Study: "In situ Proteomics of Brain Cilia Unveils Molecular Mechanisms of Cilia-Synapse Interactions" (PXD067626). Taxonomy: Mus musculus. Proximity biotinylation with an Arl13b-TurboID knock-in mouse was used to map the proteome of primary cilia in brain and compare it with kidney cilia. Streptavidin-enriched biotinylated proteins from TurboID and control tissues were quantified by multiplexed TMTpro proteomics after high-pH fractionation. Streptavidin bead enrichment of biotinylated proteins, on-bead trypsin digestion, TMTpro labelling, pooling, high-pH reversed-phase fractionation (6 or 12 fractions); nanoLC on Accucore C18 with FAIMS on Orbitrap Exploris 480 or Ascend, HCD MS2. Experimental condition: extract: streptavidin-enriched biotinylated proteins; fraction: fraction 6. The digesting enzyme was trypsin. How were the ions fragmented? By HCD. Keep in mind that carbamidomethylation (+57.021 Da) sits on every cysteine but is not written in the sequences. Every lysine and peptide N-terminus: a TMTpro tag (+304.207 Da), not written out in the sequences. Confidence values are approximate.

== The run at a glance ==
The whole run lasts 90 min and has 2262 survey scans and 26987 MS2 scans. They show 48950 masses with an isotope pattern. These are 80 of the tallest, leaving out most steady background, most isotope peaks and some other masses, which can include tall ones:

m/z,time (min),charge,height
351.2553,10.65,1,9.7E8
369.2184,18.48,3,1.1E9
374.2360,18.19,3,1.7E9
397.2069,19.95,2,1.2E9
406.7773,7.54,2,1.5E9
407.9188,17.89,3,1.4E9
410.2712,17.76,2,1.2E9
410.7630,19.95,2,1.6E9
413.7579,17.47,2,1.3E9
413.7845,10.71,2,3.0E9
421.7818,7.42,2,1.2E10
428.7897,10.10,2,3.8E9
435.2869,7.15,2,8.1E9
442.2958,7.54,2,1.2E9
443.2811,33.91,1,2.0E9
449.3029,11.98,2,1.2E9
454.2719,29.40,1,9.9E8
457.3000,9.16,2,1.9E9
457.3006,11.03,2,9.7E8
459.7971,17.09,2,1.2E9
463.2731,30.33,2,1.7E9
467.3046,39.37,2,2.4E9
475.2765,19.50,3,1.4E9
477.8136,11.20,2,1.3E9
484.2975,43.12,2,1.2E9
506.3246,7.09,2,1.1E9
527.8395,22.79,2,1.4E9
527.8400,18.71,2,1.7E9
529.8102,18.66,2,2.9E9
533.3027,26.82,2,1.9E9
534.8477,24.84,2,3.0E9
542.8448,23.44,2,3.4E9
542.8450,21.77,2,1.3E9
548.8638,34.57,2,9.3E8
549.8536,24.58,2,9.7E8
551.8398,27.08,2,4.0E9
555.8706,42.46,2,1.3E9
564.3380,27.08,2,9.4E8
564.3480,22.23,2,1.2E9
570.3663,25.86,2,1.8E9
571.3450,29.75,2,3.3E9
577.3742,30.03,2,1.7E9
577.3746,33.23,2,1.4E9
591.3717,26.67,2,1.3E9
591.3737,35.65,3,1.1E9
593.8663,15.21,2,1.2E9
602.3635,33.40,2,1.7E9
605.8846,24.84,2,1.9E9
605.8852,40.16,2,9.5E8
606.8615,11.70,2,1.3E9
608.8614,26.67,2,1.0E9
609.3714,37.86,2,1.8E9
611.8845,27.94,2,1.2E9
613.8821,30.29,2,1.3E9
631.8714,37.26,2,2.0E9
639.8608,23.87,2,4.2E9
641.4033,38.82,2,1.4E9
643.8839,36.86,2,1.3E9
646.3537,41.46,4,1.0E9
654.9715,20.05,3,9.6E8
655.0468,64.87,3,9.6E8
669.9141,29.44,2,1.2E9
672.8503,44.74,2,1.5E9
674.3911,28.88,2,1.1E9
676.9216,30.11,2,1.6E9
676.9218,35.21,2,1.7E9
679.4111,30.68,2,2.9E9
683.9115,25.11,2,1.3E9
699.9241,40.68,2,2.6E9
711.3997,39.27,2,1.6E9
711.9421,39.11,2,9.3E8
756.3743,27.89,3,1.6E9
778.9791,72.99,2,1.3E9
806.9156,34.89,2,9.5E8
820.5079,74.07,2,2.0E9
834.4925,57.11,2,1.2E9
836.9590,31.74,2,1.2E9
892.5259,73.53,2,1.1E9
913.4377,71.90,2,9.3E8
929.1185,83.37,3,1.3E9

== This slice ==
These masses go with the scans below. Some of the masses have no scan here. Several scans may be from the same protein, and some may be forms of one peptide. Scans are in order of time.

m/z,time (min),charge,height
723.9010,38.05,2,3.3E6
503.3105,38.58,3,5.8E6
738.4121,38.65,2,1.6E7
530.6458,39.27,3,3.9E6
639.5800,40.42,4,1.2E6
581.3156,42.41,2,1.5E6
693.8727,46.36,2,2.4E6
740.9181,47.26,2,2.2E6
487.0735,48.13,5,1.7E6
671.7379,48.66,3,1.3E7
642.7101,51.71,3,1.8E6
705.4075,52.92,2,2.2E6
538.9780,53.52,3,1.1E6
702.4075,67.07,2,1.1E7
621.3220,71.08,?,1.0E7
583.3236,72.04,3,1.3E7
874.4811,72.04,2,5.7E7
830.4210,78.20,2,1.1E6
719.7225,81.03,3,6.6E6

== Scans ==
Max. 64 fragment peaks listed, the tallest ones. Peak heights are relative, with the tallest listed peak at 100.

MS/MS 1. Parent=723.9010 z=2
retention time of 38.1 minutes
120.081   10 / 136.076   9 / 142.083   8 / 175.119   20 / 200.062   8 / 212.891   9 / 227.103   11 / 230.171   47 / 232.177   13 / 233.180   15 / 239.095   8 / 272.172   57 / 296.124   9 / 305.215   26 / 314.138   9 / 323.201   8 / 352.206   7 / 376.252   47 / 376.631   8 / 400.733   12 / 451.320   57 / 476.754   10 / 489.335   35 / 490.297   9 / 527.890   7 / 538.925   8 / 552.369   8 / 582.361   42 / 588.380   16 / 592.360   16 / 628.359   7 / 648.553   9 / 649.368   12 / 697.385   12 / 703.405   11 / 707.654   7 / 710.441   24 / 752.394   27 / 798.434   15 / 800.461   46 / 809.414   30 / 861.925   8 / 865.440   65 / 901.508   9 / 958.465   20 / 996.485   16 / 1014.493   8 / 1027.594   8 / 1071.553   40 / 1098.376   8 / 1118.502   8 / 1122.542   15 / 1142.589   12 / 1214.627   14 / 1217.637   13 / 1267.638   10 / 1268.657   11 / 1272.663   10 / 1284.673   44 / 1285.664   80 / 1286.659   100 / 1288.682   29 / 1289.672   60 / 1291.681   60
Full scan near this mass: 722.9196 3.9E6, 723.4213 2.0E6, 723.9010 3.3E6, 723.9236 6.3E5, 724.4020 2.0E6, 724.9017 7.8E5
Identified fragments:
y1 +K 451.320
y2 +M 582.361
y3 +D 697.385
y4 +T 798.434
y5 +C 958.465
y6 +L 1071.553
b1 +A 376.252
b2 +L 489.335
b3 +C 649.368
b5 +TD 865.440
b6 +M 996.485
intact tag 305.215
Leading candidate: ALCTDMK, 99%

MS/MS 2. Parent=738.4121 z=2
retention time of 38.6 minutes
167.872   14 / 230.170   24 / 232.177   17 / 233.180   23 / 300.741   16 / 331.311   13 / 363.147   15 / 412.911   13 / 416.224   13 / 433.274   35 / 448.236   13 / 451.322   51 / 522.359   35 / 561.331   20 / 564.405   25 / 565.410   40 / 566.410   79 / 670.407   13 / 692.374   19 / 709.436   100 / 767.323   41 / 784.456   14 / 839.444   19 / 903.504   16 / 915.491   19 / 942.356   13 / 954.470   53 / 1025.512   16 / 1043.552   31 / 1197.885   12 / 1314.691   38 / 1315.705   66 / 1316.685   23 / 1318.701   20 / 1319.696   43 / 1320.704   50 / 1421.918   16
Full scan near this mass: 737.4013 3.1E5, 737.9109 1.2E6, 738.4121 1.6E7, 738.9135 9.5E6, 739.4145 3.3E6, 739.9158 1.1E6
Identified fragments:
y1 +K 451.322
y2 +A 522.359
y4 +FD 784.456
y5 +M 915.491
y6 +Q 1043.552
b1 +Q 433.274
b2 +Q 561.331
b3 +M 692.374
b4 +F 839.444
b5 +D 954.470
b6 +A 1025.512
Leading candidate: QQMFDAK, 99%

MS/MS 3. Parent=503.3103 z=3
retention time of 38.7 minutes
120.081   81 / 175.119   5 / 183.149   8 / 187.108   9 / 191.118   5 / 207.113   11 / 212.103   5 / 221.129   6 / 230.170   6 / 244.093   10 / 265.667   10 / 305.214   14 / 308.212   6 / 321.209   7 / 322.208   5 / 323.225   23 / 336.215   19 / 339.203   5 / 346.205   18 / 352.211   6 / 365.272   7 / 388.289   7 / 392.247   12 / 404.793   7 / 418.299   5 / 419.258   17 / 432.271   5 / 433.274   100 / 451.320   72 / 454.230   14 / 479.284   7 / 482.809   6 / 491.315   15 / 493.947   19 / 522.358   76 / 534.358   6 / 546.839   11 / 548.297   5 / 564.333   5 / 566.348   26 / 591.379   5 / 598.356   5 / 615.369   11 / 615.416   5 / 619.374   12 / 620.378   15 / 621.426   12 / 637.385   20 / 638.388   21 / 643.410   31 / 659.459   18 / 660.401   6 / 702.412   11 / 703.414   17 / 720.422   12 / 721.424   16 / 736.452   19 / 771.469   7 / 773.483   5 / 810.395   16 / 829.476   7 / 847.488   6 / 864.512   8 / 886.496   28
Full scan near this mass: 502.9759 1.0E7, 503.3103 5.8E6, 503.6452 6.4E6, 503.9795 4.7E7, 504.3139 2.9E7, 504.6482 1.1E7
Identified fragments:
y1 +K 451.320
y2 +A 522.358
y3 +V 621.426
y4 +D 736.452
y5 +Q 864.512
b1 +Q 433.274
b3 +PL 643.410
b4 +Q 771.469
b5 +D 886.496
y5-NH3 847.488
a3 615.416
internal PLQ 339.203
internal PLQD 454.230
intact tag 305.214
Leading candidate: QPLQDVAK via the M+1 peak, 99%

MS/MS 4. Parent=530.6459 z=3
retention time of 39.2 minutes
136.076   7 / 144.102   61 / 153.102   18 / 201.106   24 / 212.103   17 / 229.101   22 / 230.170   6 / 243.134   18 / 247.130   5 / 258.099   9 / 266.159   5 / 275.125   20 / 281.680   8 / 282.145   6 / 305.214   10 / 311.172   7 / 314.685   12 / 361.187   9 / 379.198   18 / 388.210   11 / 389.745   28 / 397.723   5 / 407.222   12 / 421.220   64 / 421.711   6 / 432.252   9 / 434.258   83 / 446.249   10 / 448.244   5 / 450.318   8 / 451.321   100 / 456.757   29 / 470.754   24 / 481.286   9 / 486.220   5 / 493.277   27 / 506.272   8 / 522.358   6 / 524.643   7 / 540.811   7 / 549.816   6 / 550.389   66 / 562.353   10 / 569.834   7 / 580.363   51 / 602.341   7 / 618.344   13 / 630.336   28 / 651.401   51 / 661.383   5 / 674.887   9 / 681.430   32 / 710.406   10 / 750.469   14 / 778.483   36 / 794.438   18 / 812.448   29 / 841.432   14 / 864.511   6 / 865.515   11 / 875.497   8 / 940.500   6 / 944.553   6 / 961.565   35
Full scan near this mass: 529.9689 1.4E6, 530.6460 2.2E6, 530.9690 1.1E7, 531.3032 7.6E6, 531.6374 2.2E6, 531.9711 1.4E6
Identified fragments:
y1 +K 451.321
y2 +V 550.389
y3 +M 681.430
y4 +P 778.483
y4++ 389.745
y5 +S 865.515
b1 +E 434.258
b5 812.448
y6-H2O 944.553
y8-H2O++ 569.834
b5-H2O 794.438
p-H2O+++ 524.643
internal PPS 282.145
internal PPPS 379.198
intact tag 305.214
Leading candidate: EPPPSPMVK, 99%

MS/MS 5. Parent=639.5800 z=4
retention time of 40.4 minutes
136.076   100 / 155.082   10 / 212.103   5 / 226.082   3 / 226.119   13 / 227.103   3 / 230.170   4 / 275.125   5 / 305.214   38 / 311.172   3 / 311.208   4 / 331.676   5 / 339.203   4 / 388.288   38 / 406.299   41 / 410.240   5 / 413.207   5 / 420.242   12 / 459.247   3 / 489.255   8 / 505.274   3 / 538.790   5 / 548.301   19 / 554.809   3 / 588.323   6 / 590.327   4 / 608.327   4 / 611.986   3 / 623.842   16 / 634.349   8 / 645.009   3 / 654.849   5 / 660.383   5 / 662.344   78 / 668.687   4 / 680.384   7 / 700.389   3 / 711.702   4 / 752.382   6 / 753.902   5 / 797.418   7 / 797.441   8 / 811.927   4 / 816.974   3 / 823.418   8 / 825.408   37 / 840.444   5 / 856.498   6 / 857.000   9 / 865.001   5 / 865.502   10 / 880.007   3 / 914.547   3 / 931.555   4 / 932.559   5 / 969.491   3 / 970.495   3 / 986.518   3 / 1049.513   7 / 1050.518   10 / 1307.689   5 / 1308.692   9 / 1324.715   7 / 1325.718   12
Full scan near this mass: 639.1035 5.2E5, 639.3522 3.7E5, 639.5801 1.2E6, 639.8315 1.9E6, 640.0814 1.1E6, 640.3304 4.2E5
Identified fragments:
y5 608.327
y7 +GS 752.382
y8 +A 823.418
y10 +PE 1049.513
b5 840.444
b6++ +H 489.255
b7++ +V 538.790
b8++ +V 588.323
b9++ +A 623.842
b10++ +L 680.384
b11++ +M[+15.9949] 753.902
intact tag 305.214
Leading candidate: TFTGEHVVALM[+15.9949]PEAGSPQHAR, 90%

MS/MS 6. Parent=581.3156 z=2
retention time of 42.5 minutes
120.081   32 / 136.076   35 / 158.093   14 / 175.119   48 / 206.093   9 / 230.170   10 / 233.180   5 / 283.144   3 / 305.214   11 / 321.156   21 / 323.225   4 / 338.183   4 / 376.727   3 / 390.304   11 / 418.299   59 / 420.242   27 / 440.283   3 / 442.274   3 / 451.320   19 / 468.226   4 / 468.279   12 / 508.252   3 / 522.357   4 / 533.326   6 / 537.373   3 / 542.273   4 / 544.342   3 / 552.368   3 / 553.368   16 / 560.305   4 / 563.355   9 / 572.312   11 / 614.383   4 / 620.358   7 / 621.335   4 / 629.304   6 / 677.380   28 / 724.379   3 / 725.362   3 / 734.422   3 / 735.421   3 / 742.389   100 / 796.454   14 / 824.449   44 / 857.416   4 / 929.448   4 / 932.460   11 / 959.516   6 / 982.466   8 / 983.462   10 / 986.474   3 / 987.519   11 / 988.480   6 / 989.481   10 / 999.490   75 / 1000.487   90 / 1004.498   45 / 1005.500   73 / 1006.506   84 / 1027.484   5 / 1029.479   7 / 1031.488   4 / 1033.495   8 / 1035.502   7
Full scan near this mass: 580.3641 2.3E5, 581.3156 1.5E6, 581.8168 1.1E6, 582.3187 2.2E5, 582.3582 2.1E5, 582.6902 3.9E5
Identified fragments:
y1 +R 175.119
y2 +Y 338.183
y4 +GF 542.273
y5 +S 629.304
y6 +L 742.389
b1 +D 420.242
b2 +L 533.326
b3 +S 620.358
b4 +G 677.380
b5 +F 824.449
b6 +Y 987.519
y1-NH3 158.093
y2-NH3 321.156
y3-NH3 468.226
y6-H2O 724.379
y6-NH3 725.362
a5 796.454
a6 959.516
p-H2O++ 572.312
Imm-F 120.081
Imm-Y 136.076
intact tag 305.214
Leading candidate: DLSGFYR, 99%

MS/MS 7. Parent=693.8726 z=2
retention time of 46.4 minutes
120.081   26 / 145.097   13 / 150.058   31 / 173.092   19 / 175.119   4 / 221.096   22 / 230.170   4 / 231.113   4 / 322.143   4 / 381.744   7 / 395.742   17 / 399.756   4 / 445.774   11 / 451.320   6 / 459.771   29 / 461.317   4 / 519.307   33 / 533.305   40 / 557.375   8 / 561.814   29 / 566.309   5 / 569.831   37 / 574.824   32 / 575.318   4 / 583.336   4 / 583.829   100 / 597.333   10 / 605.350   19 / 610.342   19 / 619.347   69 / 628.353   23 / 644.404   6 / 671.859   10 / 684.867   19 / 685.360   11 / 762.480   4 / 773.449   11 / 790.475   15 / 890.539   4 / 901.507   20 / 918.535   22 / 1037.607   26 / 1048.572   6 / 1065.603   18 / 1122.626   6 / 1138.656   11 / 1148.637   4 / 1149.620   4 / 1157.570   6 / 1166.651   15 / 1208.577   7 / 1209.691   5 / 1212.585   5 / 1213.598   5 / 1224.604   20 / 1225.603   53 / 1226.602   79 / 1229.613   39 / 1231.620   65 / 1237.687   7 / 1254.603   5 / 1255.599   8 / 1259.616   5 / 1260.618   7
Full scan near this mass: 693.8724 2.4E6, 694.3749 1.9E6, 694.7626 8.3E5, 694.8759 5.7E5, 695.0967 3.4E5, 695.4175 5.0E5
Identified fragments:
y1 +M 150.058
y2 +A 221.096
y3 +T 322.143
b1 +R 461.317
b4 +ISE 790.475
b4++ 395.742
b5 +Q 918.535
b5++ 459.771
b6 +F 1065.603
b6++ 533.305
b7 +T 1166.651
b7++ 583.829
b8 +A 1237.687
b8++ 619.347
b2-NH3 557.375
b3-NH3 644.404
b4-NH3 773.449
b5-NH3 901.507
b6-NH3 1048.572
b7-H2O 1148.637
b7-NH3 1149.620
b7-H2O++ 574.824
b7-NH3++ 575.318
b8-H2O++ 610.342
a4 762.480
a5 890.539
a6 1037.607
a7 1138.656
a8 1209.691
p-H2O++ 684.867
p-NH3++ 685.360
internal TA-CO 145.097
internal TA 173.092
Imm-F 120.081
Leading candidate: RISEQFTAM, 99%

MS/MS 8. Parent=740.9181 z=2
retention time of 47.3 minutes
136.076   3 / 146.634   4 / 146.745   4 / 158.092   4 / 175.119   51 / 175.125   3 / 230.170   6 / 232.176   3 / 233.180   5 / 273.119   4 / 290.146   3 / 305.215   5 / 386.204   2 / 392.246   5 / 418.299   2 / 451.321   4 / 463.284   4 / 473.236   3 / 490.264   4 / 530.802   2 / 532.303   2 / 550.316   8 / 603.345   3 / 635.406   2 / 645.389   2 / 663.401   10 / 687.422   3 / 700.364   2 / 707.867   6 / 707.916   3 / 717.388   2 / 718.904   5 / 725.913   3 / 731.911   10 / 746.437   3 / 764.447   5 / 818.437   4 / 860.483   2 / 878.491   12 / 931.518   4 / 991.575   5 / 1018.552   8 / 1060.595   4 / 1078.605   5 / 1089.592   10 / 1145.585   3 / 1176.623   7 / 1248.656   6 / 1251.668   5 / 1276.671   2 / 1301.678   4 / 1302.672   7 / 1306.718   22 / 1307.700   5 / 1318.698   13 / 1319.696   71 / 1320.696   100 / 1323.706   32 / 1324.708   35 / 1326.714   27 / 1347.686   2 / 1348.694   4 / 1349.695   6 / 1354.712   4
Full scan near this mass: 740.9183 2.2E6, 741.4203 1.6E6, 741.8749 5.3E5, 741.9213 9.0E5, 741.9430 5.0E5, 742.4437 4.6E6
Identified fragments:
y1 +R 175.119
y2 +D 290.146
y4 +SL 490.264
y5 +L 603.345
y6 +N 717.388
y7 +T 818.437
y8 +I 931.518
y9 +S 1018.552
y10 +A 1089.592
b1 +S 392.246
b2 +A 463.284
b3 +S 550.316
b4 +I 663.401
b5 +T 764.447
b6 +N 878.491
b7 +L 991.575
b8 +S 1078.605
b10 +LD 1306.718
y1-NH3 158.092
y2-NH3 273.119
y3-NH3 386.204
y4-NH3 473.236
y6-NH3 700.364
b3-H2O 532.303
b4-H2O 645.389
b5-H2O 746.437
b6-H2O 860.483
b8-H2O 1060.595
a4 635.406
p-H2O++ 731.911
intact tag 305.215
Leading candidate: SASITNLSLDR, 99%

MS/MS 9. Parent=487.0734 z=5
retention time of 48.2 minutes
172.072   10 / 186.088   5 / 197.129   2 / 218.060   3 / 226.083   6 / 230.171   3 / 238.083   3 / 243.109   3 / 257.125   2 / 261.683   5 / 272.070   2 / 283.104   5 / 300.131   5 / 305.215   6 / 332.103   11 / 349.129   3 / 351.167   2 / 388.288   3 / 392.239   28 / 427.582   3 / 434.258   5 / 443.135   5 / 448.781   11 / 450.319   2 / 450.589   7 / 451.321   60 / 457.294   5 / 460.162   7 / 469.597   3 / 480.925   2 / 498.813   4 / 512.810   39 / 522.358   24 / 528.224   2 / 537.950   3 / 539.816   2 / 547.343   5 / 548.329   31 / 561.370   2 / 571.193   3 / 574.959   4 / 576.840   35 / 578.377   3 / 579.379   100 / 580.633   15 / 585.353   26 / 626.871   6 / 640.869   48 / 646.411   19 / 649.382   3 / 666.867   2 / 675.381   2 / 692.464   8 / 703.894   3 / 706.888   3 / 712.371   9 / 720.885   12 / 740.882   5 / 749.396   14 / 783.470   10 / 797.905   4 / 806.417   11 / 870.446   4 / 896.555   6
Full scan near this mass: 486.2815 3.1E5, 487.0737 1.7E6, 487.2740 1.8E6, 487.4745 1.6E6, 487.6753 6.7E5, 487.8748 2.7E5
Identified fragments:
y1 +K 451.321
y2 +A 522.358
y2++ 261.683
y3 +G 579.379
y4 +I 692.464
b1 +E 434.258
b2 +I 547.343
b3 +V 646.411
b4 +H 783.470
b4++ 392.239
b5 +I 896.555
b5++ 448.781
b6++ +Q 512.810
b7++ +A 548.329
b8++ +G 576.840
b9++ +Q 640.869
b10++ +C 720.885
b11++ +G 749.396
b12++ +N 806.417
b13++ +Q 870.446
y3-H2O 561.370
b7-NH3++ 539.816
b10-NH3++ 712.371
b11-NH3++ 740.882
b12-NH3++ 797.905
internal GN 172.072
internal GQ 186.088
internal CG 218.060
internal NQ 243.109
internal QAG 257.125
internal GNQ 300.131
internal CGN 332.103
internal QCGN 460.162
intact tag 305.215
Leading candidate: EIVHIQAGQCGNQIGAK, 50%; alternatively EIVHLQAGQCGNQIGAK, 50%
Mass alone cannot separate the I and L versions.

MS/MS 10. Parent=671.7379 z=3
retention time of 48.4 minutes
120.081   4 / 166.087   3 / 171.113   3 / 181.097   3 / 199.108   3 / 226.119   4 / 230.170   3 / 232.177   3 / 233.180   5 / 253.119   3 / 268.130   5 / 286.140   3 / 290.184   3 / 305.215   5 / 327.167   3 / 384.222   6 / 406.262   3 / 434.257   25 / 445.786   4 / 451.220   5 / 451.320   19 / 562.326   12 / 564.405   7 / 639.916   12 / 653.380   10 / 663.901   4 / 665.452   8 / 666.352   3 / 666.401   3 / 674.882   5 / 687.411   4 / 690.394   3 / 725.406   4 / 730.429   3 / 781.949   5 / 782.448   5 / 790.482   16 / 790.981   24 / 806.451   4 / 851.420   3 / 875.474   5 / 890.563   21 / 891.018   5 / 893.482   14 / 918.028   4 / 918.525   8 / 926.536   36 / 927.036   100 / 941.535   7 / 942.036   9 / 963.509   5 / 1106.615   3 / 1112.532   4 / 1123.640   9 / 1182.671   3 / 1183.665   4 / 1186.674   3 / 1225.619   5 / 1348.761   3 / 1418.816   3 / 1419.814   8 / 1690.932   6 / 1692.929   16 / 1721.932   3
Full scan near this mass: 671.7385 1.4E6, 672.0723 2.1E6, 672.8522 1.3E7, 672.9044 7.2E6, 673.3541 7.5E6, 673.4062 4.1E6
Identified fragments:
y1 +K 451.320
y2 +I 564.405
y3 +T 665.452
y5 +PQ 890.563
y5++ 445.786
y9++ 663.901
y11++ +PR 790.482
b1 +E 434.257
b3 +PR 687.411
b7 1123.640
b7++ 562.326
b9 +PQ 1348.761
b9++ 674.882
b10++ +T 725.406
b11++ +I 781.949
b4-NH3++ 384.222
b7-NH3 1106.615
a1 406.262
internal PQT 327.167
internal PRPPLE 690.394
intact tag 305.215
b11++ M+1 782.448
y11++ M+1 790.981
Leading candidate: EPRPPLEPQTIK, 99%

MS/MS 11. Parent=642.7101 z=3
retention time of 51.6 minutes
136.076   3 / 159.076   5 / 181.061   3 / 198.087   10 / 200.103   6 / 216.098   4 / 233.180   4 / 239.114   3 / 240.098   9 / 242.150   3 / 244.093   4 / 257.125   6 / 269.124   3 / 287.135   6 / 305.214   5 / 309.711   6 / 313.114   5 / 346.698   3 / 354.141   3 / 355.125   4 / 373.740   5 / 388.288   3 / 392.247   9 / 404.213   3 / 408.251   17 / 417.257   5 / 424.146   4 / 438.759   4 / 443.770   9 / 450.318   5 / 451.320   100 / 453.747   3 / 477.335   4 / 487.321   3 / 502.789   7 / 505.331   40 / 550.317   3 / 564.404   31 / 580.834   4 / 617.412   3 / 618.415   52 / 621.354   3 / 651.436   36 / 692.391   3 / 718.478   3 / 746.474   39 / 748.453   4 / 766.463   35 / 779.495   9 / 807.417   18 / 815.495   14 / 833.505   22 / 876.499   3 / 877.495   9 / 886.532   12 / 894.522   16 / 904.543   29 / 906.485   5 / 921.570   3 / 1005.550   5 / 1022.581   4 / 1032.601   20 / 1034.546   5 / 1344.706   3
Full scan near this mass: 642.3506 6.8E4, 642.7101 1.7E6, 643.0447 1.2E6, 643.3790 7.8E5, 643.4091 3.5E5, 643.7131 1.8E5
Identified fragments:
y1 +K 451.320
y2 +I 564.404
y3 +S 651.436
y4 +D 766.463
y5 +Q 894.522
y6 +Q 1022.581
b1 +S 392.247
b2 +I 505.331
b3 +I 618.415
b4 +Q 746.474
b5 +S 833.505
b6 +A 904.543
b7 +Q 1032.601
y4-H2O 748.453
y5-NH3 877.495
y5-H2O++ 438.759
y6-NH3 1005.550
y6-H2O++ 502.789
b2-H2O 487.321
b5-H2O 815.495
b6-H2O 886.532
b10-H2O 1344.706
a2 477.335
a4 718.478
internal SA 159.076
internal QS-H2O 198.087
internal AQ 200.103
internal QS 216.098
internal IQ 242.150
internal QD 244.093
internal QQ 257.125
internal QSA-H2O 269.124
internal QSA 287.135
intact tag 305.214
Leading candidate: SIIQSAQQDSIK, 99%

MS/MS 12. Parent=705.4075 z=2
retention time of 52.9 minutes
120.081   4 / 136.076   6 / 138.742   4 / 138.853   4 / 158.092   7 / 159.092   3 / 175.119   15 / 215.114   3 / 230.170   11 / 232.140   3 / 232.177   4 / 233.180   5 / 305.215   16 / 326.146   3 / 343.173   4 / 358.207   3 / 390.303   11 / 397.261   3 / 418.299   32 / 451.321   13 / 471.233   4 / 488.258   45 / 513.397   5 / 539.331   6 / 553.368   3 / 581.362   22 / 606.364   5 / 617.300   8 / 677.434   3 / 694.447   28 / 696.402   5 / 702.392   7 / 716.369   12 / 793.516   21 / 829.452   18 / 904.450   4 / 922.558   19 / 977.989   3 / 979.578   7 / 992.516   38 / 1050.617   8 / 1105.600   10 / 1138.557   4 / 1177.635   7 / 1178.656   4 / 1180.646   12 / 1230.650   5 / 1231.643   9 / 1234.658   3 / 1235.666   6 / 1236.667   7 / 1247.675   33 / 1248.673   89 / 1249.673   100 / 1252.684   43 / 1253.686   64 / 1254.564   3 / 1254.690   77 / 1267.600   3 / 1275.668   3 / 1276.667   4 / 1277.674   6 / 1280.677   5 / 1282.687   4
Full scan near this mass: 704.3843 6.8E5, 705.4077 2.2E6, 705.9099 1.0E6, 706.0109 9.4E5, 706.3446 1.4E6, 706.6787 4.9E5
Identified fragments:
y1 +R 175.119
y2 +G 232.140
y5 +GAQ 488.258
y6 +E 617.300
y7 +V 716.369
y8 +L 829.452
y9 +Y 992.516
b1 +L 418.299
b2 +Y 581.362
b3 +L 694.447
b4 +V 793.516
b5 +E 922.558
b6 +G 979.578
b7 +A 1050.617
y1-NH3 158.092
y2-NH3 215.114
y3-NH3 343.173
y5-NH3 471.233
a1 390.303
a2 553.368
p-H2O++ 696.402
Imm-Y 136.076
intact tag 305.215
Leading candidate: LYLVEGAQGR, 99%

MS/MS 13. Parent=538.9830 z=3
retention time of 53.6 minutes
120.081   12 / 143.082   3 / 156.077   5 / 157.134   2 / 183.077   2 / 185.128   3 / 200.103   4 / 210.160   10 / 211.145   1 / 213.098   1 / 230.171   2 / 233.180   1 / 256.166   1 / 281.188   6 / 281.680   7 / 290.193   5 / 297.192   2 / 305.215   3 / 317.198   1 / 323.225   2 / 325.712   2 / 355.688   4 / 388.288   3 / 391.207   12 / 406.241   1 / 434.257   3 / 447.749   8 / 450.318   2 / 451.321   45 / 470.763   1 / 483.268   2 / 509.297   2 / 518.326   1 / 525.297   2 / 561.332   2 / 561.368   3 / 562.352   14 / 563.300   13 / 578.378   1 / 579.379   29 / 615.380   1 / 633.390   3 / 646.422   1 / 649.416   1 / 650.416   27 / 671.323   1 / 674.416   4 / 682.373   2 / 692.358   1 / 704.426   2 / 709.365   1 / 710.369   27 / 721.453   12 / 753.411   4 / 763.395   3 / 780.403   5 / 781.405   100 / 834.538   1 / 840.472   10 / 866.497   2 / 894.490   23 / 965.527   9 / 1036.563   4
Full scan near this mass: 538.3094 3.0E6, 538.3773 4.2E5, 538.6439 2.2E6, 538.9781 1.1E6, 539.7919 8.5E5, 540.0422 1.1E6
Identified fragments:
y1 +K 451.321
y2 +Q 579.379
y2++ 290.193
y3 +A 650.416
y3++ 325.712
y4 +A 721.453
y5 +L 834.538
b1 +E 434.257
b2 +E 563.300
b3 +F 710.369
b4 +A 781.405
b5 +L 894.490
b6 +A 965.527
b7 +A 1036.563
y2-H2O 561.368
y2-NH3 562.352
y2-NH3++ 281.680
y3-NH3 633.390
y3-NH3++ 317.198
y4-NH3 704.426
b3-H2O 692.358
b4-H2O 763.395
a3 682.373
a4 753.411
a5 866.497
internal AA 143.082
internal AL-CO 157.134
internal AL 185.128
internal AQ 200.103
internal ALA 256.166
Imm-F 120.081
intact tag 305.215
Leading candidate: EEFALAAQK, 99%

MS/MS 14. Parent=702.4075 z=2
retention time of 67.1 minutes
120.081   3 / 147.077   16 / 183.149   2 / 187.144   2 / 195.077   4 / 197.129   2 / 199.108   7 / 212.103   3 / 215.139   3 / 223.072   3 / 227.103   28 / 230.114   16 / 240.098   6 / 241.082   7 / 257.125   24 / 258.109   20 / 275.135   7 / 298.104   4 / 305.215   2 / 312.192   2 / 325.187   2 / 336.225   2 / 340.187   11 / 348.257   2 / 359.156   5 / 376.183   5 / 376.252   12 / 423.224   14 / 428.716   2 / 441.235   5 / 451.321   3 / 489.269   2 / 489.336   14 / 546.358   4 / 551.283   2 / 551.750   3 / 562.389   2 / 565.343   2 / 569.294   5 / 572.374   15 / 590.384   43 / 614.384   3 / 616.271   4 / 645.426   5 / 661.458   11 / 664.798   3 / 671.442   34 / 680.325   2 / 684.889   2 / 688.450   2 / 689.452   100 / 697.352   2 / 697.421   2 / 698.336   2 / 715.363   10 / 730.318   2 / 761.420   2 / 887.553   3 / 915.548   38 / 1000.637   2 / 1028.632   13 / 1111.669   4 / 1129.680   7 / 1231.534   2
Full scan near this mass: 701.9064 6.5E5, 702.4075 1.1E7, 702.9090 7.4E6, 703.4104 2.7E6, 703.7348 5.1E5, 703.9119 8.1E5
Identified fragments:
y1 +Q 147.077
y2 +Q 275.135
y3 +T 376.183
y4 +L 489.269
y6 +PE 715.363
b1 +A 376.252
b2 +L 489.336
b3 +T 590.384
b4 +V 689.452
b6 +PE 915.548
b7 +L 1028.632
b8 +T 1129.680
y2-H2O 257.125
y2-NH3 258.109
y3-NH3 359.156
y6-H2O 697.352
y6-NH3 698.336
b3-H2O 572.374
b4-H2O 671.442
b8-H2O 1111.669
a1 348.257
a3 562.389
a4 661.458
a6 887.553
a7 1000.637
internal LT-CO 187.144
internal VP 197.129
internal PE-CO 199.108
internal TQ-H2O 212.103
internal LT 215.139
internal PE 227.103
internal TQ 230.114
internal PEL 340.187
internal PELT 441.235
internal PELTQ 569.294
intact tag 305.215
Leading candidate: ALTVPELTQQ, 99%

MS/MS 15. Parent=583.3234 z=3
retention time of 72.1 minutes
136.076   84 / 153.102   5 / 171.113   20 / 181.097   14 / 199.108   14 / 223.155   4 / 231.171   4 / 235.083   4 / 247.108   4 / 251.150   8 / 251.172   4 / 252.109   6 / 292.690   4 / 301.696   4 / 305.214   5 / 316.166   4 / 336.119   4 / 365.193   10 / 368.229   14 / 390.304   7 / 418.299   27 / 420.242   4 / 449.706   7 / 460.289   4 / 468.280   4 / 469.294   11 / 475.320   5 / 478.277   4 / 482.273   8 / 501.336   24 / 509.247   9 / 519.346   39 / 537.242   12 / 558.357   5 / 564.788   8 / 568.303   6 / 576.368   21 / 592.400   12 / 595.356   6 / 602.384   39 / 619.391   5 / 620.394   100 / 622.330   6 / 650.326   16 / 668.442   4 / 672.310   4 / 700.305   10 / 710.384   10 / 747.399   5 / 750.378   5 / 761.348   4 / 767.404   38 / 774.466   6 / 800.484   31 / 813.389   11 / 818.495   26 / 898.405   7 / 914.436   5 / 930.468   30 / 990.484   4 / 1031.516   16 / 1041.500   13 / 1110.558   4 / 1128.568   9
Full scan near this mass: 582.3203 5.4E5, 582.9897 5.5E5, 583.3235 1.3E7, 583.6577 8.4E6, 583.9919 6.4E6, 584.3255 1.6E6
Identified fragments:
y2 +LV 231.171
y3 +H 368.229
y4 +N 482.273
y5 +L 595.356
y6 +D 710.384
y7 +G 767.404
y8 +Y 930.468
y9 +T 1031.516
y10 +P 1128.568
y10++ 564.788
b1 +L 418.299
b2 +T 519.346
b3 +T 620.394
b5 +PT 818.495
y7-NH3 750.378
y10-H2O 1110.558
b2-H2O 501.336
b3-H2O 602.384
b5-H2O 800.484
a1 390.304
a3 592.400
internal TP-CO 171.113
internal TP-H2O 181.097
internal TP 199.108
internal HL-CO 223.155
internal HL 251.150
internal NH 252.109
internal YGD 336.119
internal LNH 365.193
internal LNHL 478.277
Imm-Y 136.076
intact tag 305.214
Leading candidate: LTTPTYGDLNHLV, 99%

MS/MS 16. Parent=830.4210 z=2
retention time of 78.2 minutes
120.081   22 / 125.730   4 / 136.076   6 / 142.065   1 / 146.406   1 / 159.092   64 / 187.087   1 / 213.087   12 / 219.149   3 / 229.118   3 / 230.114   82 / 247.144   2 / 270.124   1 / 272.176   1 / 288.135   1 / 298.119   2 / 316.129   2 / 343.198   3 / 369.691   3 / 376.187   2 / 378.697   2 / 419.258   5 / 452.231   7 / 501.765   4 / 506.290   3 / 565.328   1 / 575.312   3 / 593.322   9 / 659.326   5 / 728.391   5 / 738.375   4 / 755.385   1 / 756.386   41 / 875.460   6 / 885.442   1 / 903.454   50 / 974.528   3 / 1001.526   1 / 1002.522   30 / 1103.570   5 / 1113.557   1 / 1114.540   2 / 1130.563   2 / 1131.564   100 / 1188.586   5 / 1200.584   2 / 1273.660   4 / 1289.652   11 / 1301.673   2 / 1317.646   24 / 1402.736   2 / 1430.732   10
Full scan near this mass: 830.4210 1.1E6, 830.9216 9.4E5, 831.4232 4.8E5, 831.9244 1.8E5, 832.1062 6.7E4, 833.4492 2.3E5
Identified fragments:
y2 +PN 230.114
y3 +I 343.198
b1 +N 419.258
b2 +S 506.290
b3 +S 593.322
b4 +Y 756.386
b5 +F 903.454
b6 +V 1002.522
b7 +E 1131.564
b8 +W 1317.646
b9 +I 1430.732
y2-NH3 213.087
b3-H2O 575.312
b4-H2O 738.375
b5-H2O 885.442
b7-H2O 1113.557
b7-NH3 1114.540
a3 565.328
a4 728.391
a5 875.460
a6 974.528
a7 1103.570
a8 1289.652
a9 1402.736
internal FV-CO 219.149
internal VE 229.118
internal FV 247.144
internal EW-CO 288.135
internal EW-H2O 298.119
internal EW 316.129
internal FVE 376.187
Imm-F 120.081
Imm-Y 136.076
Imm-W 159.092
Leading candidate: NSSYFVEWIPN, 99%

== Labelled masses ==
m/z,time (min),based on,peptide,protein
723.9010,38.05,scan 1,ALCTDMK,Agap2
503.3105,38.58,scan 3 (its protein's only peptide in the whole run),QPLQDVAK via the M+1 peak,Rgs6 (rests on one peptide)
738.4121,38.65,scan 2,QQMFDAK,Tubb4a (or a close relative)
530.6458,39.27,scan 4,EPPPSPMVK,Agap2
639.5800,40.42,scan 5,TFTGEHVVALM[+15.9949]PEAGSPQHAR,Gdap1l1
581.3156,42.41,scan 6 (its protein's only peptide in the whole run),DLSGFYR,Nsrp1 (rests on one peptide)
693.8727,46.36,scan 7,RISEQFTAM,Tubb4a (or a close relative)
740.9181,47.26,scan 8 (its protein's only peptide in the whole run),SASITNLSLDR,Pikfyve (rests on one peptide)
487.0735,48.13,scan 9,EIVHIQAGQCGNQIGAK (I or L uncertain),Tubb4a (or a close relative)
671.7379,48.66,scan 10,EPRPPLEPQTIK,Gcn1
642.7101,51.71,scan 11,SIIQSAQQDSIK,Gcn1
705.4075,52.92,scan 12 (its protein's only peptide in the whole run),LYLVEGAQGR,Efnb3 (rests on one peptide)
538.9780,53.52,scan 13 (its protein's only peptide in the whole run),EEFALAAQK,Slc25a13 (rests on one peptide)
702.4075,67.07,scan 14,ALTVPELTQQ,Tubb4a (or a close relative)
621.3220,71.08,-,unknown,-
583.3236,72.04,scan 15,LTTPTYGDLNHLV,Tubb4a (or a close relative)
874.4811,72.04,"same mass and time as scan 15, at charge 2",LTTPTYGDLNHLV,Tubb4a (or a close relative)
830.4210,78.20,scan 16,NSSYFVEWIPN,Tubb4a (or a close relative)
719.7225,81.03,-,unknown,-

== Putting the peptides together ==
- Scans 1 and 4: 2 peptides of Arf-GAP with GTPase, ANK repeat and PH domain-containing protein 2 (Agap2, Q3UHD9). These scans cover residues 528-534 and 817-825 of its 1186 residues.
- Scans 2, 7, 9, 14, 15 and 16: 6 peptides of Tubulin beta-4A chain (Tubb4a, Q9D6F9). These scans cover residues 3-19, 217-229, 283-297, 337-347 and 380-388 of its 444 residues. Each could also come from a close relative.
- Scans 10 and 11: 2 peptides of Stalled ribosome sensor GCN1 (Gcn1, E9PVA8). These scans cover residues 777-788 and 2580-2591 of its 2671 residues.